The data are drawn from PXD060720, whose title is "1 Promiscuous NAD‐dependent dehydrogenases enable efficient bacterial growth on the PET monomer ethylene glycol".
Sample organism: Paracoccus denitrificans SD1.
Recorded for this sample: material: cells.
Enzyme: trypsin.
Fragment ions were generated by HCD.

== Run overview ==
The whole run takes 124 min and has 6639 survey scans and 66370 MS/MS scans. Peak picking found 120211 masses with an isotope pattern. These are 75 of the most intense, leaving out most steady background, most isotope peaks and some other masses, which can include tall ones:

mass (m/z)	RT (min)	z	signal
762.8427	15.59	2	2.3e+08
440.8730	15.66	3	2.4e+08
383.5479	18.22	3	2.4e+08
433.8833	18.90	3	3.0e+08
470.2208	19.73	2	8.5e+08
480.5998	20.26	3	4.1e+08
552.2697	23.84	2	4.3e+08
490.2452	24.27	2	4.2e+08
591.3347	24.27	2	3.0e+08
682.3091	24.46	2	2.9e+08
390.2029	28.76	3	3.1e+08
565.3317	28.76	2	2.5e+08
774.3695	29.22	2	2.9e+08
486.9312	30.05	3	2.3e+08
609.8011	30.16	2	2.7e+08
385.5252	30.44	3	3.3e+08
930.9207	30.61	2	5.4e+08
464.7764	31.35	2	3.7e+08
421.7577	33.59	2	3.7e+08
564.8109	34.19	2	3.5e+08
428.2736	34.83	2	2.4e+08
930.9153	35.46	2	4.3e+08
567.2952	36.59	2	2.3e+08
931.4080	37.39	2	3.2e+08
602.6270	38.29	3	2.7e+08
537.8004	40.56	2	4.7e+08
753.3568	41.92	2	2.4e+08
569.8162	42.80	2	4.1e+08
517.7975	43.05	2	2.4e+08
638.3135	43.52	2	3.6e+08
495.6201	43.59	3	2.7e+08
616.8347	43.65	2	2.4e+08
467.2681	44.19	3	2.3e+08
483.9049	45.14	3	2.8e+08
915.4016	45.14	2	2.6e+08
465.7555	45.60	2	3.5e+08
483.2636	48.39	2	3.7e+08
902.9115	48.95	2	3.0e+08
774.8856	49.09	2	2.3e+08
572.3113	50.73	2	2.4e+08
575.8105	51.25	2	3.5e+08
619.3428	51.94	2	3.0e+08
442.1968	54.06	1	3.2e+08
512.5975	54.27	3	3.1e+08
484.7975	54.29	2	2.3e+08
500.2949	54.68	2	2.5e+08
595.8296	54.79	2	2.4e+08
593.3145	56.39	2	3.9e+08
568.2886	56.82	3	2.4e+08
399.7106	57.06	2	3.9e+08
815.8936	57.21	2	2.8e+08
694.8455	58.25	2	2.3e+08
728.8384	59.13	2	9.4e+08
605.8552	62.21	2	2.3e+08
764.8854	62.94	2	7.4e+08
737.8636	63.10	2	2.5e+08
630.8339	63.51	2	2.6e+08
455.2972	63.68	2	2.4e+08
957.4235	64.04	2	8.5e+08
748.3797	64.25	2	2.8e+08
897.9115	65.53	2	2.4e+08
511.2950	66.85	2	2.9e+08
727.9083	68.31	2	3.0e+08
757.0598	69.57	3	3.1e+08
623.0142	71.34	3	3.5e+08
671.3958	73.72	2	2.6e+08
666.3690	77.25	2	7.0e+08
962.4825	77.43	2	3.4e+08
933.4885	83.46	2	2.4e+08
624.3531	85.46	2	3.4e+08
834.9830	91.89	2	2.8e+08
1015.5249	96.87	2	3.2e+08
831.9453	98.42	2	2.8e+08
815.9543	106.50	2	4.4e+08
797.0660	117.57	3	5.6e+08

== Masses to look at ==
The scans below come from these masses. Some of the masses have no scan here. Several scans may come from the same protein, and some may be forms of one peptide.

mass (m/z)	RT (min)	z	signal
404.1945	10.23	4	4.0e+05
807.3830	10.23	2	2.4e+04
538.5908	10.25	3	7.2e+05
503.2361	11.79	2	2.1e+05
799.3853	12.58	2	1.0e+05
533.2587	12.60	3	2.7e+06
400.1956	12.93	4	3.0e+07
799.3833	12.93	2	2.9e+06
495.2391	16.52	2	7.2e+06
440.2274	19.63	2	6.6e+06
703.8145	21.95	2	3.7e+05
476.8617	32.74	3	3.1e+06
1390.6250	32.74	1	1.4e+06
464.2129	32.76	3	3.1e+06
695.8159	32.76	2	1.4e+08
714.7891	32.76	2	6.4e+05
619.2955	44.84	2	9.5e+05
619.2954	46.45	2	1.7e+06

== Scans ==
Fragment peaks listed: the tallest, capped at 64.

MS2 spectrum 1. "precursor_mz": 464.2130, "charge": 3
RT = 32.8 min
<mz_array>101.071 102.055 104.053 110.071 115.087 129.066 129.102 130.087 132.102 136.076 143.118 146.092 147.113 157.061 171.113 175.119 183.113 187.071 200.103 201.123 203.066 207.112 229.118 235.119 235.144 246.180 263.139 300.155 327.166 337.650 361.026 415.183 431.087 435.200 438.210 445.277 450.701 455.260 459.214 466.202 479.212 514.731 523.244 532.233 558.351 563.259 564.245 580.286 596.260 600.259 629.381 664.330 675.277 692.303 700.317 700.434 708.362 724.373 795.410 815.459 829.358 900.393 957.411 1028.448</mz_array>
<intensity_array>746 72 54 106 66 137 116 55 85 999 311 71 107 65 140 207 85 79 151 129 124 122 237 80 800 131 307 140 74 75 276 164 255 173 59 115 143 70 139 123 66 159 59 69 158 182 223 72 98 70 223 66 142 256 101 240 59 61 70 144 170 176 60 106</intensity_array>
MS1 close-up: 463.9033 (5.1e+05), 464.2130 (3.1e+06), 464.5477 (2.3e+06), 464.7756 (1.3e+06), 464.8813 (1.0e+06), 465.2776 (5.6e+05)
Peak annotations: 175.12 -> y1, 435.20 -> y3, 564.25 -> y4, 692.30 -> y5, 203.07 -> b2, 600.26 -> b7, 675.28 -> y5-NH3, 337.65 -> y5-H2O²⁺, 101.07 -> immonium Q, 102.06 -> immonium E, 104.05 -> immonium M
Best match: SDAPSAAVQEMER
Certainty: 90%
Further peaks fit a co-eluting peptide: LDAAIAQVK, charge 2, m/z 464.78; its peaks: 147.11 -> y1, 229.12 -> b2, 246.18 -> y2, 300.16 -> b3, 445.28 -> y4, 700.43 -> y7, 815.46 -> y8

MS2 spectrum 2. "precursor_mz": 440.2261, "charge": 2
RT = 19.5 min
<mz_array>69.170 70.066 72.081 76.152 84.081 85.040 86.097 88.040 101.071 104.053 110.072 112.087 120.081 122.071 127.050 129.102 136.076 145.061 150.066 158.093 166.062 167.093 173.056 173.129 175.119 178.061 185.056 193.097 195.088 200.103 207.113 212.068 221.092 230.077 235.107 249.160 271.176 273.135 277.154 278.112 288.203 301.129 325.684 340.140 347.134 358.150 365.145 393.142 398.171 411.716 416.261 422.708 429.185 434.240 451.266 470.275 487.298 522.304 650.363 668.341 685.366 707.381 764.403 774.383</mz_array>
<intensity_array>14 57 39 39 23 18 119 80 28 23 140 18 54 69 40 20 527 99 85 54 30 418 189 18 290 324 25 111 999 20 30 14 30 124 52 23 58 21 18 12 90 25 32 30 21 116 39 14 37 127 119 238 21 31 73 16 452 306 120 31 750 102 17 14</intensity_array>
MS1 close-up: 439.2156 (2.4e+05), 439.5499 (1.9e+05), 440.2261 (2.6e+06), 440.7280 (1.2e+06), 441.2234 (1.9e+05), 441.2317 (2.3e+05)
Peak annotations: 175.12 -> y1, 288.20 -> y2, 451.27 -> y3, 522.30 -> y4, 685.37 -> y5, 411.72 -> y6²⁺, 195.09 -> b2, 358.15 -> b3, 429.19 -> b4, 158.09 -> y1-NH3, 271.18 -> y2-NH3, 434.24 -> y3-NH3, 668.34 -> y5-NH3, 340.14 -> b3-H2O, 167.09 -> a2, 207.11 -> int YA-CO, 235.11 -> int YA, 249.16 -> int YL-CO, 273.14 -> int HY-CO, 277.15 -> int YL, 301.13 -> int HY, 398.17 -> int YAY, 86.10 -> immonium L/I, 110.07 -> immonium H, 112.09 -> immonium R-NH3, 136.08 -> immonium Y
Best match: GHYAYLR
Certainty: 99%
Further peaks fit a co-eluting peptide: DGGYAQIR, charge 2, m/z 440.22; its peaks: 173.06 -> b2, 230.08 -> b3, 393.14 -> b4, 416.26 -> y3, 487.30 -> y4, 650.36 -> y5, 707.38 -> y6, 764.40 -> y7

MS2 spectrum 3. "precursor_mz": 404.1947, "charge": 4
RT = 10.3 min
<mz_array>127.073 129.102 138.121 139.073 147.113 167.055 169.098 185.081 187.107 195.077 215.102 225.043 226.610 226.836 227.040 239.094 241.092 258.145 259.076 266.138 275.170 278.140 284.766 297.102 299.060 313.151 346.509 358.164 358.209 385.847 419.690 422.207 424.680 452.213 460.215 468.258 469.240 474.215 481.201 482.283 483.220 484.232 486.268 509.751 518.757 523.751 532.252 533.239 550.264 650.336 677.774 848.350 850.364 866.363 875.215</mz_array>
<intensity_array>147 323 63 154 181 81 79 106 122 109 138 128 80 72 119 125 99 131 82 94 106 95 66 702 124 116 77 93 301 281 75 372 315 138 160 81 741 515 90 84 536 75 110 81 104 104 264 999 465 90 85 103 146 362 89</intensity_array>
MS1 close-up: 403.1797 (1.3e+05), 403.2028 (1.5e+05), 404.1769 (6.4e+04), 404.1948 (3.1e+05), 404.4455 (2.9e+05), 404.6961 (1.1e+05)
Peak annotations: 147.11 -> y1, 275.17 -> y2, 422.21 -> y3, 550.26 -> y4, 215.10 -> b2, 481.20 -> b4, 483.22 -> b9²⁺, 129.10 -> y1-H2O, 258.15 -> y2-NH3, 358.21 -> y3-CH4SO, 486.27 -> y4-CH4SO, 532.25 -> y4-H2O, 533.24 -> y4-NH3, 474.22 -> b9-H2O²⁺, 523.75 -> b10-H2O²⁺, 187.11 -> a2
Best match: VDEHKDGPSVQM(+15.99)QK
Certainty: 99%

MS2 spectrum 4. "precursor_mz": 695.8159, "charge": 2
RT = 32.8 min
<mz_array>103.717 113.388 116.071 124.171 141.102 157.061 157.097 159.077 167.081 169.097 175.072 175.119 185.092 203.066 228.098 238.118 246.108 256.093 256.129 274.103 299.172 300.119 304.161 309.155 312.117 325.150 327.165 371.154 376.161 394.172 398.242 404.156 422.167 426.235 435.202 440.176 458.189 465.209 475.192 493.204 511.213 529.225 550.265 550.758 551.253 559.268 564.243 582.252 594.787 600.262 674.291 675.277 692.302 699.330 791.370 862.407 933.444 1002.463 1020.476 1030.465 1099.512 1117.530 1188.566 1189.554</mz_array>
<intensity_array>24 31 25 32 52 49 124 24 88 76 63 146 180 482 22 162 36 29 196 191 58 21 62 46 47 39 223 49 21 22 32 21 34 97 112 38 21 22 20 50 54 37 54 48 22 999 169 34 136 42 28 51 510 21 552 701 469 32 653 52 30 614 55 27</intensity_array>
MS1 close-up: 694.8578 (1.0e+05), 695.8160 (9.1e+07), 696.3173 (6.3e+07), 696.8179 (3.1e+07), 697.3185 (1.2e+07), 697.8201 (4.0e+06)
Same neutral mass as scan 1, at another charge and at about the same time. Shared peaks include scan 1's b2, b7, y1, y3, y4 and y5.
Peak annotations: 175.12 -> y1, 304.16 -> y2, 435.20 -> y3, 564.24 -> y4, 692.30 -> y5, 791.37 -> y6, 862.41 -> y7, 933.44 -> y8, 1020.48 -> y9, 1117.53 -> y10, 559.27 -> y10²⁺, 1188.57 -> y11, 594.79 -> y11²⁺, 203.07 -> b2, 274.10 -> b3, 371.15 -> b4, 458.19 -> b5, 529.23 -> b6, 600.26 -> b7, 699.33 -> b8, 674.29 -> y5-H2O, 675.28 -> y5-NH3, 1002.46 -> y9-H2O, 1099.51 -> y10-H2O, 550.27 -> y10-H2O²⁺, 550.76 -> y10-NH3²⁺, 256.09 -> b3-H2O, 440.18 -> b5-H2O, 511.21 -> b6-H2O, 582.25 -> b7-H2O, 175.07 -> a2, 246.11 -> a3, 141.10 -> int AP-CO, 157.10 -> int PS-CO, 159.08 -> int SA, 167.08 -> int PS-H2O, 169.10 -> int AP, 185.09 -> int PS, 238.12 -> int APS-H2O, 256.13 -> int APS, 299.17 -> int AVQ, 327.17 -> int APSA, 426.24 -> int PSAAV
Best match: SDAPSAAVQEMER
Certainty: 99%

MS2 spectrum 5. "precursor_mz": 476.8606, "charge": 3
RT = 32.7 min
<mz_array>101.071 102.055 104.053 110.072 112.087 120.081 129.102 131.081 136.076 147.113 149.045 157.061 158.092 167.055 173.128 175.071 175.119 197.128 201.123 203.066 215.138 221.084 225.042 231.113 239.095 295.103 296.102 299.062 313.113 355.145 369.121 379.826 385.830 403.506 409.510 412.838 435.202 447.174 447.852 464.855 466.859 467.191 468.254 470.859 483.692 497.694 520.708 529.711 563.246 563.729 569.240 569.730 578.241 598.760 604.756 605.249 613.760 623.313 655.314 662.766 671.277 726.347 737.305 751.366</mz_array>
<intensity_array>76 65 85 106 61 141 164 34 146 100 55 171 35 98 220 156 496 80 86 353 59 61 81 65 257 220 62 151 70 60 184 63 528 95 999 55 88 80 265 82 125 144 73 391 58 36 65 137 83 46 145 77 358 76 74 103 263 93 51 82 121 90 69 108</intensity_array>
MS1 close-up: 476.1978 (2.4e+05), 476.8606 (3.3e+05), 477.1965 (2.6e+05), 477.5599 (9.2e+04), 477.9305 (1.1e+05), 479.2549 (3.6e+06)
Compared with scan 4, the neutral mass is about 37.94 Da heavier. Recurring here: that scan's b2, y1 and y3. Moved by the same mass, divided by the ion's charge: scan 4's y10²⁺ to 578.24, y11²⁺ to 613.76.
Peak annotations: 175.12 -> y1, 435.20 -> y3, 529.71 -> y9²⁺, 578.24 -> y10²⁺, 385.83 -> y10³⁺, 613.76 -> y11²⁺, 409.51 -> y11³⁺, 671.28 -> y12²⁺, 447.85 -> y12³⁺, 203.07 -> b2, 158.09 -> y1-NH3, 520.71 -> y9-H2O²⁺, 569.24 -> y10-H2O²⁺, 569.73 -> y10-NH3²⁺, 604.76 -> y11-H2O²⁺, 605.25 -> y11-NH3²⁺, 662.77 -> y12-NH3²⁺, 175.07 -> a2, 470.86 -> parent-H2O³⁺, 101.07 -> immonium Q, 102.06 -> immonium E, 104.05 -> immonium M, 112.09 -> immonium R-NH3
Best match: SDAPSAAVQEMER + a calcium ion in place of two protons (+37.947 Da) (site open)
Certainty: 90%

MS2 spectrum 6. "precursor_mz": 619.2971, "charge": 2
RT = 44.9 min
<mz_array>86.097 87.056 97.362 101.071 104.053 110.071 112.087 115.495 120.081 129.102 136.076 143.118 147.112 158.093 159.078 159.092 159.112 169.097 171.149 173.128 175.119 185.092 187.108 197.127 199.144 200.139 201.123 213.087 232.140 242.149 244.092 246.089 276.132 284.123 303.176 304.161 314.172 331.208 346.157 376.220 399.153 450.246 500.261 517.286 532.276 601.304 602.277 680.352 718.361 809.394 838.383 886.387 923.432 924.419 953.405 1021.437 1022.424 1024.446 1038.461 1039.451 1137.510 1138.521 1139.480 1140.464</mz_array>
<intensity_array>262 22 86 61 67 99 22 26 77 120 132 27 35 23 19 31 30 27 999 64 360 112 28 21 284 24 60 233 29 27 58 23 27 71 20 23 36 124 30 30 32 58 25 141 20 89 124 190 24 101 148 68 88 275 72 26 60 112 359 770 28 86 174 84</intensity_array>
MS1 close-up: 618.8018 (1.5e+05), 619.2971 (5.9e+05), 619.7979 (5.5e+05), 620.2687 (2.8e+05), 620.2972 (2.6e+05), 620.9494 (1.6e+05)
Peak annotations: 175.12 -> y1, 331.21 -> y3, 517.29 -> y4, 680.35 -> y5, 809.39 -> y6, 924.42 -> y7, 1039.45 -> y8, 1138.52 -> y9, 199.14 -> b2, 314.17 -> b3, 158.09 -> y1-NH3, 500.26 -> y4-NH3, 1021.44 -> y8-H2O, 1022.42 -> y8-NH3, 171.15 -> a2, 112.09 -> immonium R-NH3, 136.08 -> immonium Y, 159.09 -> immonium W
Best match: VVDN(+0.98)EYWGVR
Certainty: 99%

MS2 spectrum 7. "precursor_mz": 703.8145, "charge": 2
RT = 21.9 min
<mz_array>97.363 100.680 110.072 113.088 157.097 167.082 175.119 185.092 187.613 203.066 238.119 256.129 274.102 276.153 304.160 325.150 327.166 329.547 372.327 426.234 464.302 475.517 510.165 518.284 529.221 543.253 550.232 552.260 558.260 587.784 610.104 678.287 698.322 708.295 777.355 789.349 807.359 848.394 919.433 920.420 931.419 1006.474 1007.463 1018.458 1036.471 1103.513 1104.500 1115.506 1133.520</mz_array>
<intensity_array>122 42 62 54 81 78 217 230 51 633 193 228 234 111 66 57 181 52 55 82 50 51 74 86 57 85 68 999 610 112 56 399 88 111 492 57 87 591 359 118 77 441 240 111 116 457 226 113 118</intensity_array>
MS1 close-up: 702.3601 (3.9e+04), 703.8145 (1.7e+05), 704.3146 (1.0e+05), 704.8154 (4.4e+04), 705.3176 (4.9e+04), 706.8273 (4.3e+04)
Compared with scan 4, the neutral mass is about 16.00 Da heavier. Shared peaks include scan 4's b2, b3, b6, y1 and y2. Shifted by that mass: scan 4's y5 to 708.30, y6 to 807.36, y9 to 1036.47, y10 to 1133.52.
Peak annotations: 175.12 -> y1, 304.16 -> y2, 708.30 -> y5, 807.36 -> y6, 1036.47 -> y9, 1133.52 -> y10, 203.07 -> b2, 274.10 -> b3, 529.22 -> b6, 789.35 -> y6-H2O, 931.42 -> y8-H2O, 1018.46 -> y9-H2O, 1115.51 -> y10-H2O, 558.26 -> y10-H2O²⁺, 238.12 -> int APS-H2O, 256.13 -> int APS, 327.17 -> int APSA, 426.23 -> int PSAAV
Best match: SDAPSAAVQEM(+15.99)ER
Certainty: 99%

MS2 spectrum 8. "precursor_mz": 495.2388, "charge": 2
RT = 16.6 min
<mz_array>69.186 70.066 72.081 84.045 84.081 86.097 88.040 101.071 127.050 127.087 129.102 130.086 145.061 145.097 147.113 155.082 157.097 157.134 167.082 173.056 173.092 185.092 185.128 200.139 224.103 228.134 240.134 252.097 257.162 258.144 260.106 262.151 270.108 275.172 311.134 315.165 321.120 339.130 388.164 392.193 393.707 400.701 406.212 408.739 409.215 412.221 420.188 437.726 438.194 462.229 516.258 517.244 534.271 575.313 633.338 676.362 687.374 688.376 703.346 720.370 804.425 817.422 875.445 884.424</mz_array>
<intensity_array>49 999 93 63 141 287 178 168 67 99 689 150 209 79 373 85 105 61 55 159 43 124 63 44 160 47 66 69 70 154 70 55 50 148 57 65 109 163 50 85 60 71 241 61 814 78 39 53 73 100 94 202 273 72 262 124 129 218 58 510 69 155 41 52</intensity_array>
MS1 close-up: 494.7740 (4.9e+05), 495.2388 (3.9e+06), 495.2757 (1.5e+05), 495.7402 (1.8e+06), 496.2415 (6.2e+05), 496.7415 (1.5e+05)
Peak annotations: 147.11 -> y1, 275.17 -> y2, 406.21 -> y3, 534.27 -> y4, 633.34 -> y5, 720.37 -> y6, 817.42 -> y7, 409.22 -> y7²⁺, 437.73 -> y8²⁺, 173.06 -> b2, 270.11 -> b3, 129.10 -> y1-H2O, 130.09 -> y1-NH3, 257.16 -> y2-H2O, 258.14 -> y2-NH3, 516.26 -> y4-H2O, 517.24 -> y4-NH3, 703.35 -> y6-NH3, 400.70 -> y7-NH3²⁺, 252.10 -> b3-H2O, 339.13 -> b4-H2O, 438.19 -> b5-H2O, 88.04 -> a1, 145.06 -> a2, 127.09 -> int GP-CO, 155.08 -> int GP, 157.10 -> int PS-CO, 167.08 -> int PS-H2O, 185.09 -> int PS, 200.14 -> int VQ-CO, 228.13 -> int VQ, 260.11 -> int QM, 315.17 -> int SVQ, 388.16 -> int QMQ, 412.22 -> int PSVQ, 70.07 -> immonium P, 72.08 -> immonium V, 84.05 -> immonium Q-NH3, 84.08 -> immonium K-NH3, 101.07 -> immonium Q
Best match: DGPSVQMQK
Certainty: 99%

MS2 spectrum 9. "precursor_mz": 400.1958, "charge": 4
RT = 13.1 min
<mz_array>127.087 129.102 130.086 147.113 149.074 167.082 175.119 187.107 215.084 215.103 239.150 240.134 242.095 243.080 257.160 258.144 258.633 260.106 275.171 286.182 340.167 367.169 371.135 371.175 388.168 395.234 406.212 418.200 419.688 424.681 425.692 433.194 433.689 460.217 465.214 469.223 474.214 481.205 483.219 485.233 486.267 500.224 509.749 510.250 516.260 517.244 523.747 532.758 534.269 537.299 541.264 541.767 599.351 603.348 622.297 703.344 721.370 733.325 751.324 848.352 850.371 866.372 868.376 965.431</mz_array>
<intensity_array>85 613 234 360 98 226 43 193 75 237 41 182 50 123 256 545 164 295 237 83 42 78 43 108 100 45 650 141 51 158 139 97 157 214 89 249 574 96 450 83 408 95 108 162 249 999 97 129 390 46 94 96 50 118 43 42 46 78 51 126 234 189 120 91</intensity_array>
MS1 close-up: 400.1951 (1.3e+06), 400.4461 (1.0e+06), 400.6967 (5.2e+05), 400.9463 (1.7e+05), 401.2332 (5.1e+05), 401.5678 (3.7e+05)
Compared with scan 3, the neutral mass is about 16.00 Da lighter. The peaks in common include that scan's b2, b4, b9²⁺, y1 and y2. Shifted by that mass: scan 3's y3 to 406.21, y4 to 534.27.
Peak annotations: 147.11 -> y1, 275.17 -> y2, 406.21 -> y3, 534.27 -> y4, 215.10 -> b2, 481.21 -> b4, 965.43 -> b9, 483.22 -> b9²⁺, 532.76 -> b10²⁺, 129.10 -> y1-H2O, 130.09 -> y1-NH3, 257.16 -> y2-H2O, 258.14 -> y2-NH3, 516.26 -> y4-H2O, 517.24 -> y4-NH3, 703.34 -> y6-NH3, 474.21 -> b9-H2O²⁺, 523.75 -> b10-H2O²⁺, 187.11 -> a2, 260.11 -> int QM
Best match: VDEHKDGPSVQMQK
Certainty: 99%

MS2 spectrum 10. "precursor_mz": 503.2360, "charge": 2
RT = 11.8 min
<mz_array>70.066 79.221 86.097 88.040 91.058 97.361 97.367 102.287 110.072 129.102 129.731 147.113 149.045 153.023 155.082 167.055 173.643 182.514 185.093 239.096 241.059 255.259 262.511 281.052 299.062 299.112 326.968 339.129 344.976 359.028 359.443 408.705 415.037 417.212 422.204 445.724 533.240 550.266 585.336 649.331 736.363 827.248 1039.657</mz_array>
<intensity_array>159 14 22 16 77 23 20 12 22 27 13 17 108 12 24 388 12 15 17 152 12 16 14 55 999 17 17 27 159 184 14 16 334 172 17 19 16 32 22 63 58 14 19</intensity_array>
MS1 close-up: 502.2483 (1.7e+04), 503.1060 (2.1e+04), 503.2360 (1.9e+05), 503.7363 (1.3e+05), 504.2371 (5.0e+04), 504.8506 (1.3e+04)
Relative to scan 8, this peptide measures about 15.99 Da heavier. The peaks in common include that scan's y1. Shifted by that mass, divided by the ion's charge: scan 8's y3 to 422.20, y4 to 550.27, y5 to 649.33, y6 to 736.36, y7²⁺ to 417.21.
Peak annotations: 147.11 -> y1, 422.20 -> y3, 550.27 -> y4, 649.33 -> y5, 736.36 -> y6, 417.21 -> y7²⁺, 445.72 -> y8²⁺, 129.10 -> y1-H2O, 533.24 -> y4-NH3, 585.34 -> y5-CH4SO, 408.71 -> y7-NH3²⁺, 339.13 -> b4-H2O, 88.04 -> a1, 70.07 -> immonium P
Best match: DGPSVQM(+15.99)QK
Certainty: 99%

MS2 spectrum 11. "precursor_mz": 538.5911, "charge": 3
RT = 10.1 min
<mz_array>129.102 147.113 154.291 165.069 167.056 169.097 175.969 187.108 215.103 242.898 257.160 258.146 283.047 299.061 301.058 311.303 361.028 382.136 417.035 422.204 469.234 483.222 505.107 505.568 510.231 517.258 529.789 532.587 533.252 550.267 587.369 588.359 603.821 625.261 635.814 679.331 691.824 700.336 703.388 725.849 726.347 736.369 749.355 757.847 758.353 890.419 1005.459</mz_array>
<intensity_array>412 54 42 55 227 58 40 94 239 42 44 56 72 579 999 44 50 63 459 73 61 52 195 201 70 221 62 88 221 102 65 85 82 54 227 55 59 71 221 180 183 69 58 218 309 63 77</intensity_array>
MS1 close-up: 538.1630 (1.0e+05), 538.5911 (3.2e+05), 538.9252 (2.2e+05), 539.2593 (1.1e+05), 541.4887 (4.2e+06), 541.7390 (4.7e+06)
The same neutral mass as scan 3, at another charge and at about the same time. The peaks in common include scan 3's b2, b9²⁺, y1, y3 and y4.
Peak annotations: 147.11 -> y1, 422.20 -> y3, 550.27 -> y4, 736.37 -> y6, 1005.46 -> y9, 635.81 -> y11²⁺, 700.34 -> y12²⁺, 757.85 -> y13²⁺, 505.57 -> y13³⁺, 215.10 -> b2, 483.22 -> b9²⁺, 129.10 -> y1-H2O, 257.16 -> y2-H2O, 258.15 -> y2-NH3, 691.82 -> y12-NH3²⁺, 725.85 -> y13-CH4SO²⁺, 187.11 -> a2, 517.26 -> parent-CH4SO³⁺, 532.59 -> parent-H2O³⁺, 382.14 -> int DEH, 510.23 -> int DEHK, 726.35 -> y13-CH4SO²⁺ iso1, 758.35 -> y13²⁺ iso1
Best match: VDEHKDGPSVQM(+15.99)QK
Certainty: 99%

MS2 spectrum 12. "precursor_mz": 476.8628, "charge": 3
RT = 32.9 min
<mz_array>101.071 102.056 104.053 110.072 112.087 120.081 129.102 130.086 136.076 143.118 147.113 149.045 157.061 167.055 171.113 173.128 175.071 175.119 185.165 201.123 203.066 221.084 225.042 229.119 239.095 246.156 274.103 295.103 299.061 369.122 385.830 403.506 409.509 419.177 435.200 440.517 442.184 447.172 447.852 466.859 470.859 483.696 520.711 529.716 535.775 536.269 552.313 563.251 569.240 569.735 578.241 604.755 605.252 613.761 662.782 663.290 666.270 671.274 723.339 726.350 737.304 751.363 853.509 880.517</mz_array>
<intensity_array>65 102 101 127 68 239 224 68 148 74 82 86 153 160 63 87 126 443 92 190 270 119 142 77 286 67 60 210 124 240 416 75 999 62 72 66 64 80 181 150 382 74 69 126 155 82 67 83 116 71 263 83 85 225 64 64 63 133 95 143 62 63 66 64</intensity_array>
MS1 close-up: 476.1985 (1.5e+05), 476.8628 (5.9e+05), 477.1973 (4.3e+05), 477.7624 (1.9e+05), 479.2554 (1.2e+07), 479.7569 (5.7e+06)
Same precursor as scan 5 and at about the same time. Shared peaks include scan 5's y3, y9²⁺, y10²⁺, y10³⁺, y11²⁺, y11³⁺, y12²⁺ and y12³⁺.
Peak annotations: 175.12 -> y1, 435.20 -> y3, 529.72 -> y9²⁺, 578.24 -> y10²⁺, 385.83 -> y10³⁺, 613.76 -> y11²⁺, 409.51 -> y11³⁺, 671.27 -> y12²⁺, 447.85 -> y12³⁺, 203.07 -> b2, 274.10 -> b3, 520.71 -> y9-H2O²⁺, 569.24 -> y10-H2O²⁺, 604.76 -> y11-H2O²⁺, 605.25 -> y11-NH3²⁺, 175.07 -> a2, 470.86 -> parent-H2O³⁺, 101.07 -> immonium Q, 102.06 -> immonium E, 104.05 -> immonium M, 112.09 -> immonium R-NH3
Best match: SDAPSAAVQEMER with a calcium ion in place of two protons (+37.947 Da); the site is not settled
Certainty: 90%

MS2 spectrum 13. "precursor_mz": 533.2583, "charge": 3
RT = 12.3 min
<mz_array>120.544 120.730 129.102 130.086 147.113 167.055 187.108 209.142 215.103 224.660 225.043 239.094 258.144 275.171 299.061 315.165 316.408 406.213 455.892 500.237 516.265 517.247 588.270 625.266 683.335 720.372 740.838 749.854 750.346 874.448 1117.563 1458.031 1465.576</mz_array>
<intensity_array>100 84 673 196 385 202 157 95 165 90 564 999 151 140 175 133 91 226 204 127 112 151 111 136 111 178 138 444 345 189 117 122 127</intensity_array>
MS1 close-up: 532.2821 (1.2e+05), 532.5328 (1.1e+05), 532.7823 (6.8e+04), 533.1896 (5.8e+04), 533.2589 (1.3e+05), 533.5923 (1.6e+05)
The same neutral mass as scan 9, at another charge. Recurring here: scan 9's b2, y1, y2 and y3.
Peak annotations: 147.11 -> y1, 275.17 -> y2, 406.21 -> y3, 720.37 -> y6, 874.45 -> y8, 1117.56 -> y10, 749.85 -> y13²⁺, 500.24 -> y13³⁺, 215.10 -> b2, 129.10 -> y1-H2O, 130.09 -> y1-NH3, 258.14 -> y2-NH3, 516.27 -> y4-H2O, 517.25 -> y4-NH3, 683.34 -> y12-H2O²⁺, 740.84 -> y13-H2O²⁺, 588.27 -> b11-NH3²⁺, 187.11 -> a2, 315.17 -> int SVQ
Best match: VDEHKDGPSVQMQK
Certainty: 99%

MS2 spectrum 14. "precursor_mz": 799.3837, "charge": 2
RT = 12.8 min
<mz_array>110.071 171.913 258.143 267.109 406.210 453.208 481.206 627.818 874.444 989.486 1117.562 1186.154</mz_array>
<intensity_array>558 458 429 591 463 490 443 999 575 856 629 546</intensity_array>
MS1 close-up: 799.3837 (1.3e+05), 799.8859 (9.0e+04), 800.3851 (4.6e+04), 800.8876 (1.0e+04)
Same neutral mass as scan 13, in a different charge state and at about the same time. Recurring here: that scan's y3, y8 and y10.
Peak annotations: 406.21 -> y3, 874.44 -> y8, 989.49 -> y9, 1117.56 -> y10, 627.82 -> y11²⁺, 481.21 -> b4, 258.14 -> y2-NH3, 453.21 -> a4, 267.11 -> int EH, 110.07 -> immonium H
Best match: VDEHKDGPSVQMQK
Certainty: 90%

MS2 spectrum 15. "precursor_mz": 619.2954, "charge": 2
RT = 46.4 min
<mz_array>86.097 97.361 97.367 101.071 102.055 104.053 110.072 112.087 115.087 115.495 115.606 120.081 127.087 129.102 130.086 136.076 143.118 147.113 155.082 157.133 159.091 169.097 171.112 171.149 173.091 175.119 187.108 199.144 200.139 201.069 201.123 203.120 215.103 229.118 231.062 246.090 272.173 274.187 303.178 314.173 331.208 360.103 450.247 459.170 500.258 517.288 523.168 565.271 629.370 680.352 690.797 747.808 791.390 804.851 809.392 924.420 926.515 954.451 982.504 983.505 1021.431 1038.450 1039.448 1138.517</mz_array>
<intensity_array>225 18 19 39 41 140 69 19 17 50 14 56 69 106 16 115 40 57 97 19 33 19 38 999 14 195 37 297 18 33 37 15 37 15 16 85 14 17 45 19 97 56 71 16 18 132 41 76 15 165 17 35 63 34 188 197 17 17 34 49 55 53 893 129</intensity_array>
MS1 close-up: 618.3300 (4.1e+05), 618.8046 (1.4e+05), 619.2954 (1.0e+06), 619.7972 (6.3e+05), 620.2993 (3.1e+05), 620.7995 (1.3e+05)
The same precursor as scan 6, but 2 min later. The peaks in common include scan 6's y1, y3, y4, y5, y6, y7, y8 and y9.
Peak annotations: 175.12 -> y1, 274.19 -> y2, 331.21 -> y3, 517.29 -> y4, 680.35 -> y5, 809.39 -> y6, 924.42 -> y7, 1039.45 -> y8, 1138.52 -> y9, 199.14 -> b2, 314.17 -> b3, 500.26 -> y4-NH3, 791.39 -> y6-H2O, 1021.43 -> y8-H2O, 171.15 -> a2, 187.11 -> int VD-CO, 215.10 -> int VD, 231.06 -> int DN(+0.98), 360.10 -> int DN(+0.98)E, 459.17 -> int VDN(+0.98)E, 523.17 -> int DN(+0.98)EY, 102.06 -> immonium E, 112.09 -> immonium R-NH3, 136.08 -> immonium Y, 159.09 -> immonium W
Best match: VVDN(+0.98)EYWGVR
Certainty: 99%

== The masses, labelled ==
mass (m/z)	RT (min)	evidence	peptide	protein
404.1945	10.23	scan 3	VDEHKDGPSVQM(+15.99)QK	rpsF
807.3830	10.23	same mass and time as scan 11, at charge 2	VDEHKDGPSVQM(+15.99)QK	rpsF
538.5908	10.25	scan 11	VDEHKDGPSVQM(+15.99)QK	rpsF
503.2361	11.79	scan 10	DGPSVQM(+15.99)QK	rpsF
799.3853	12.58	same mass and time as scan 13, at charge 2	VDEHKDGPSVQMQK	rpsF
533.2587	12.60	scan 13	VDEHKDGPSVQMQK	rpsF
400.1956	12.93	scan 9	VDEHKDGPSVQMQK	rpsF
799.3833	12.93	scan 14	VDEHKDGPSVQMQK	rpsF
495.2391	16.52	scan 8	DGPSVQMQK	rpsF
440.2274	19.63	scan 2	GHYAYLR	rpsF
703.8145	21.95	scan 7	SDAPSAAVQEM(+15.99)ER	rpsF
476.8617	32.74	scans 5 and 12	SDAPSAAVQEMER + a calcium ion in place of two protons (+37.947 Da) (site open)	rpsF
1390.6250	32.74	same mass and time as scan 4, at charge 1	SDAPSAAVQEMER	rpsF
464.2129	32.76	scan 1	SDAPSAAVQEMER	rpsF
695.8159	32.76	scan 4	SDAPSAAVQEMER	rpsF
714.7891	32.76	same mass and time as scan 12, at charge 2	SDAPSAAVQEMER plus a calcium ion in place of two protons (+37.947 Da), site not determined	rpsF
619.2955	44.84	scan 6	VVDN(+0.98)EYWGVR	rpsF
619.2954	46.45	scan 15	VVDN(+0.98)EYWGVR	rpsF

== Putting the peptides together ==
- Scans 1, 2, 3, 4, 5, 6, 7, 8, 9, 10, 11, 12, 13, 14 and 15: 5 peptides of Small ribosomal subunit protein bS6 (rpsF, A1B0F8). These scans cover residues 37-46, 58-77 and 93-106 of its 131 residues.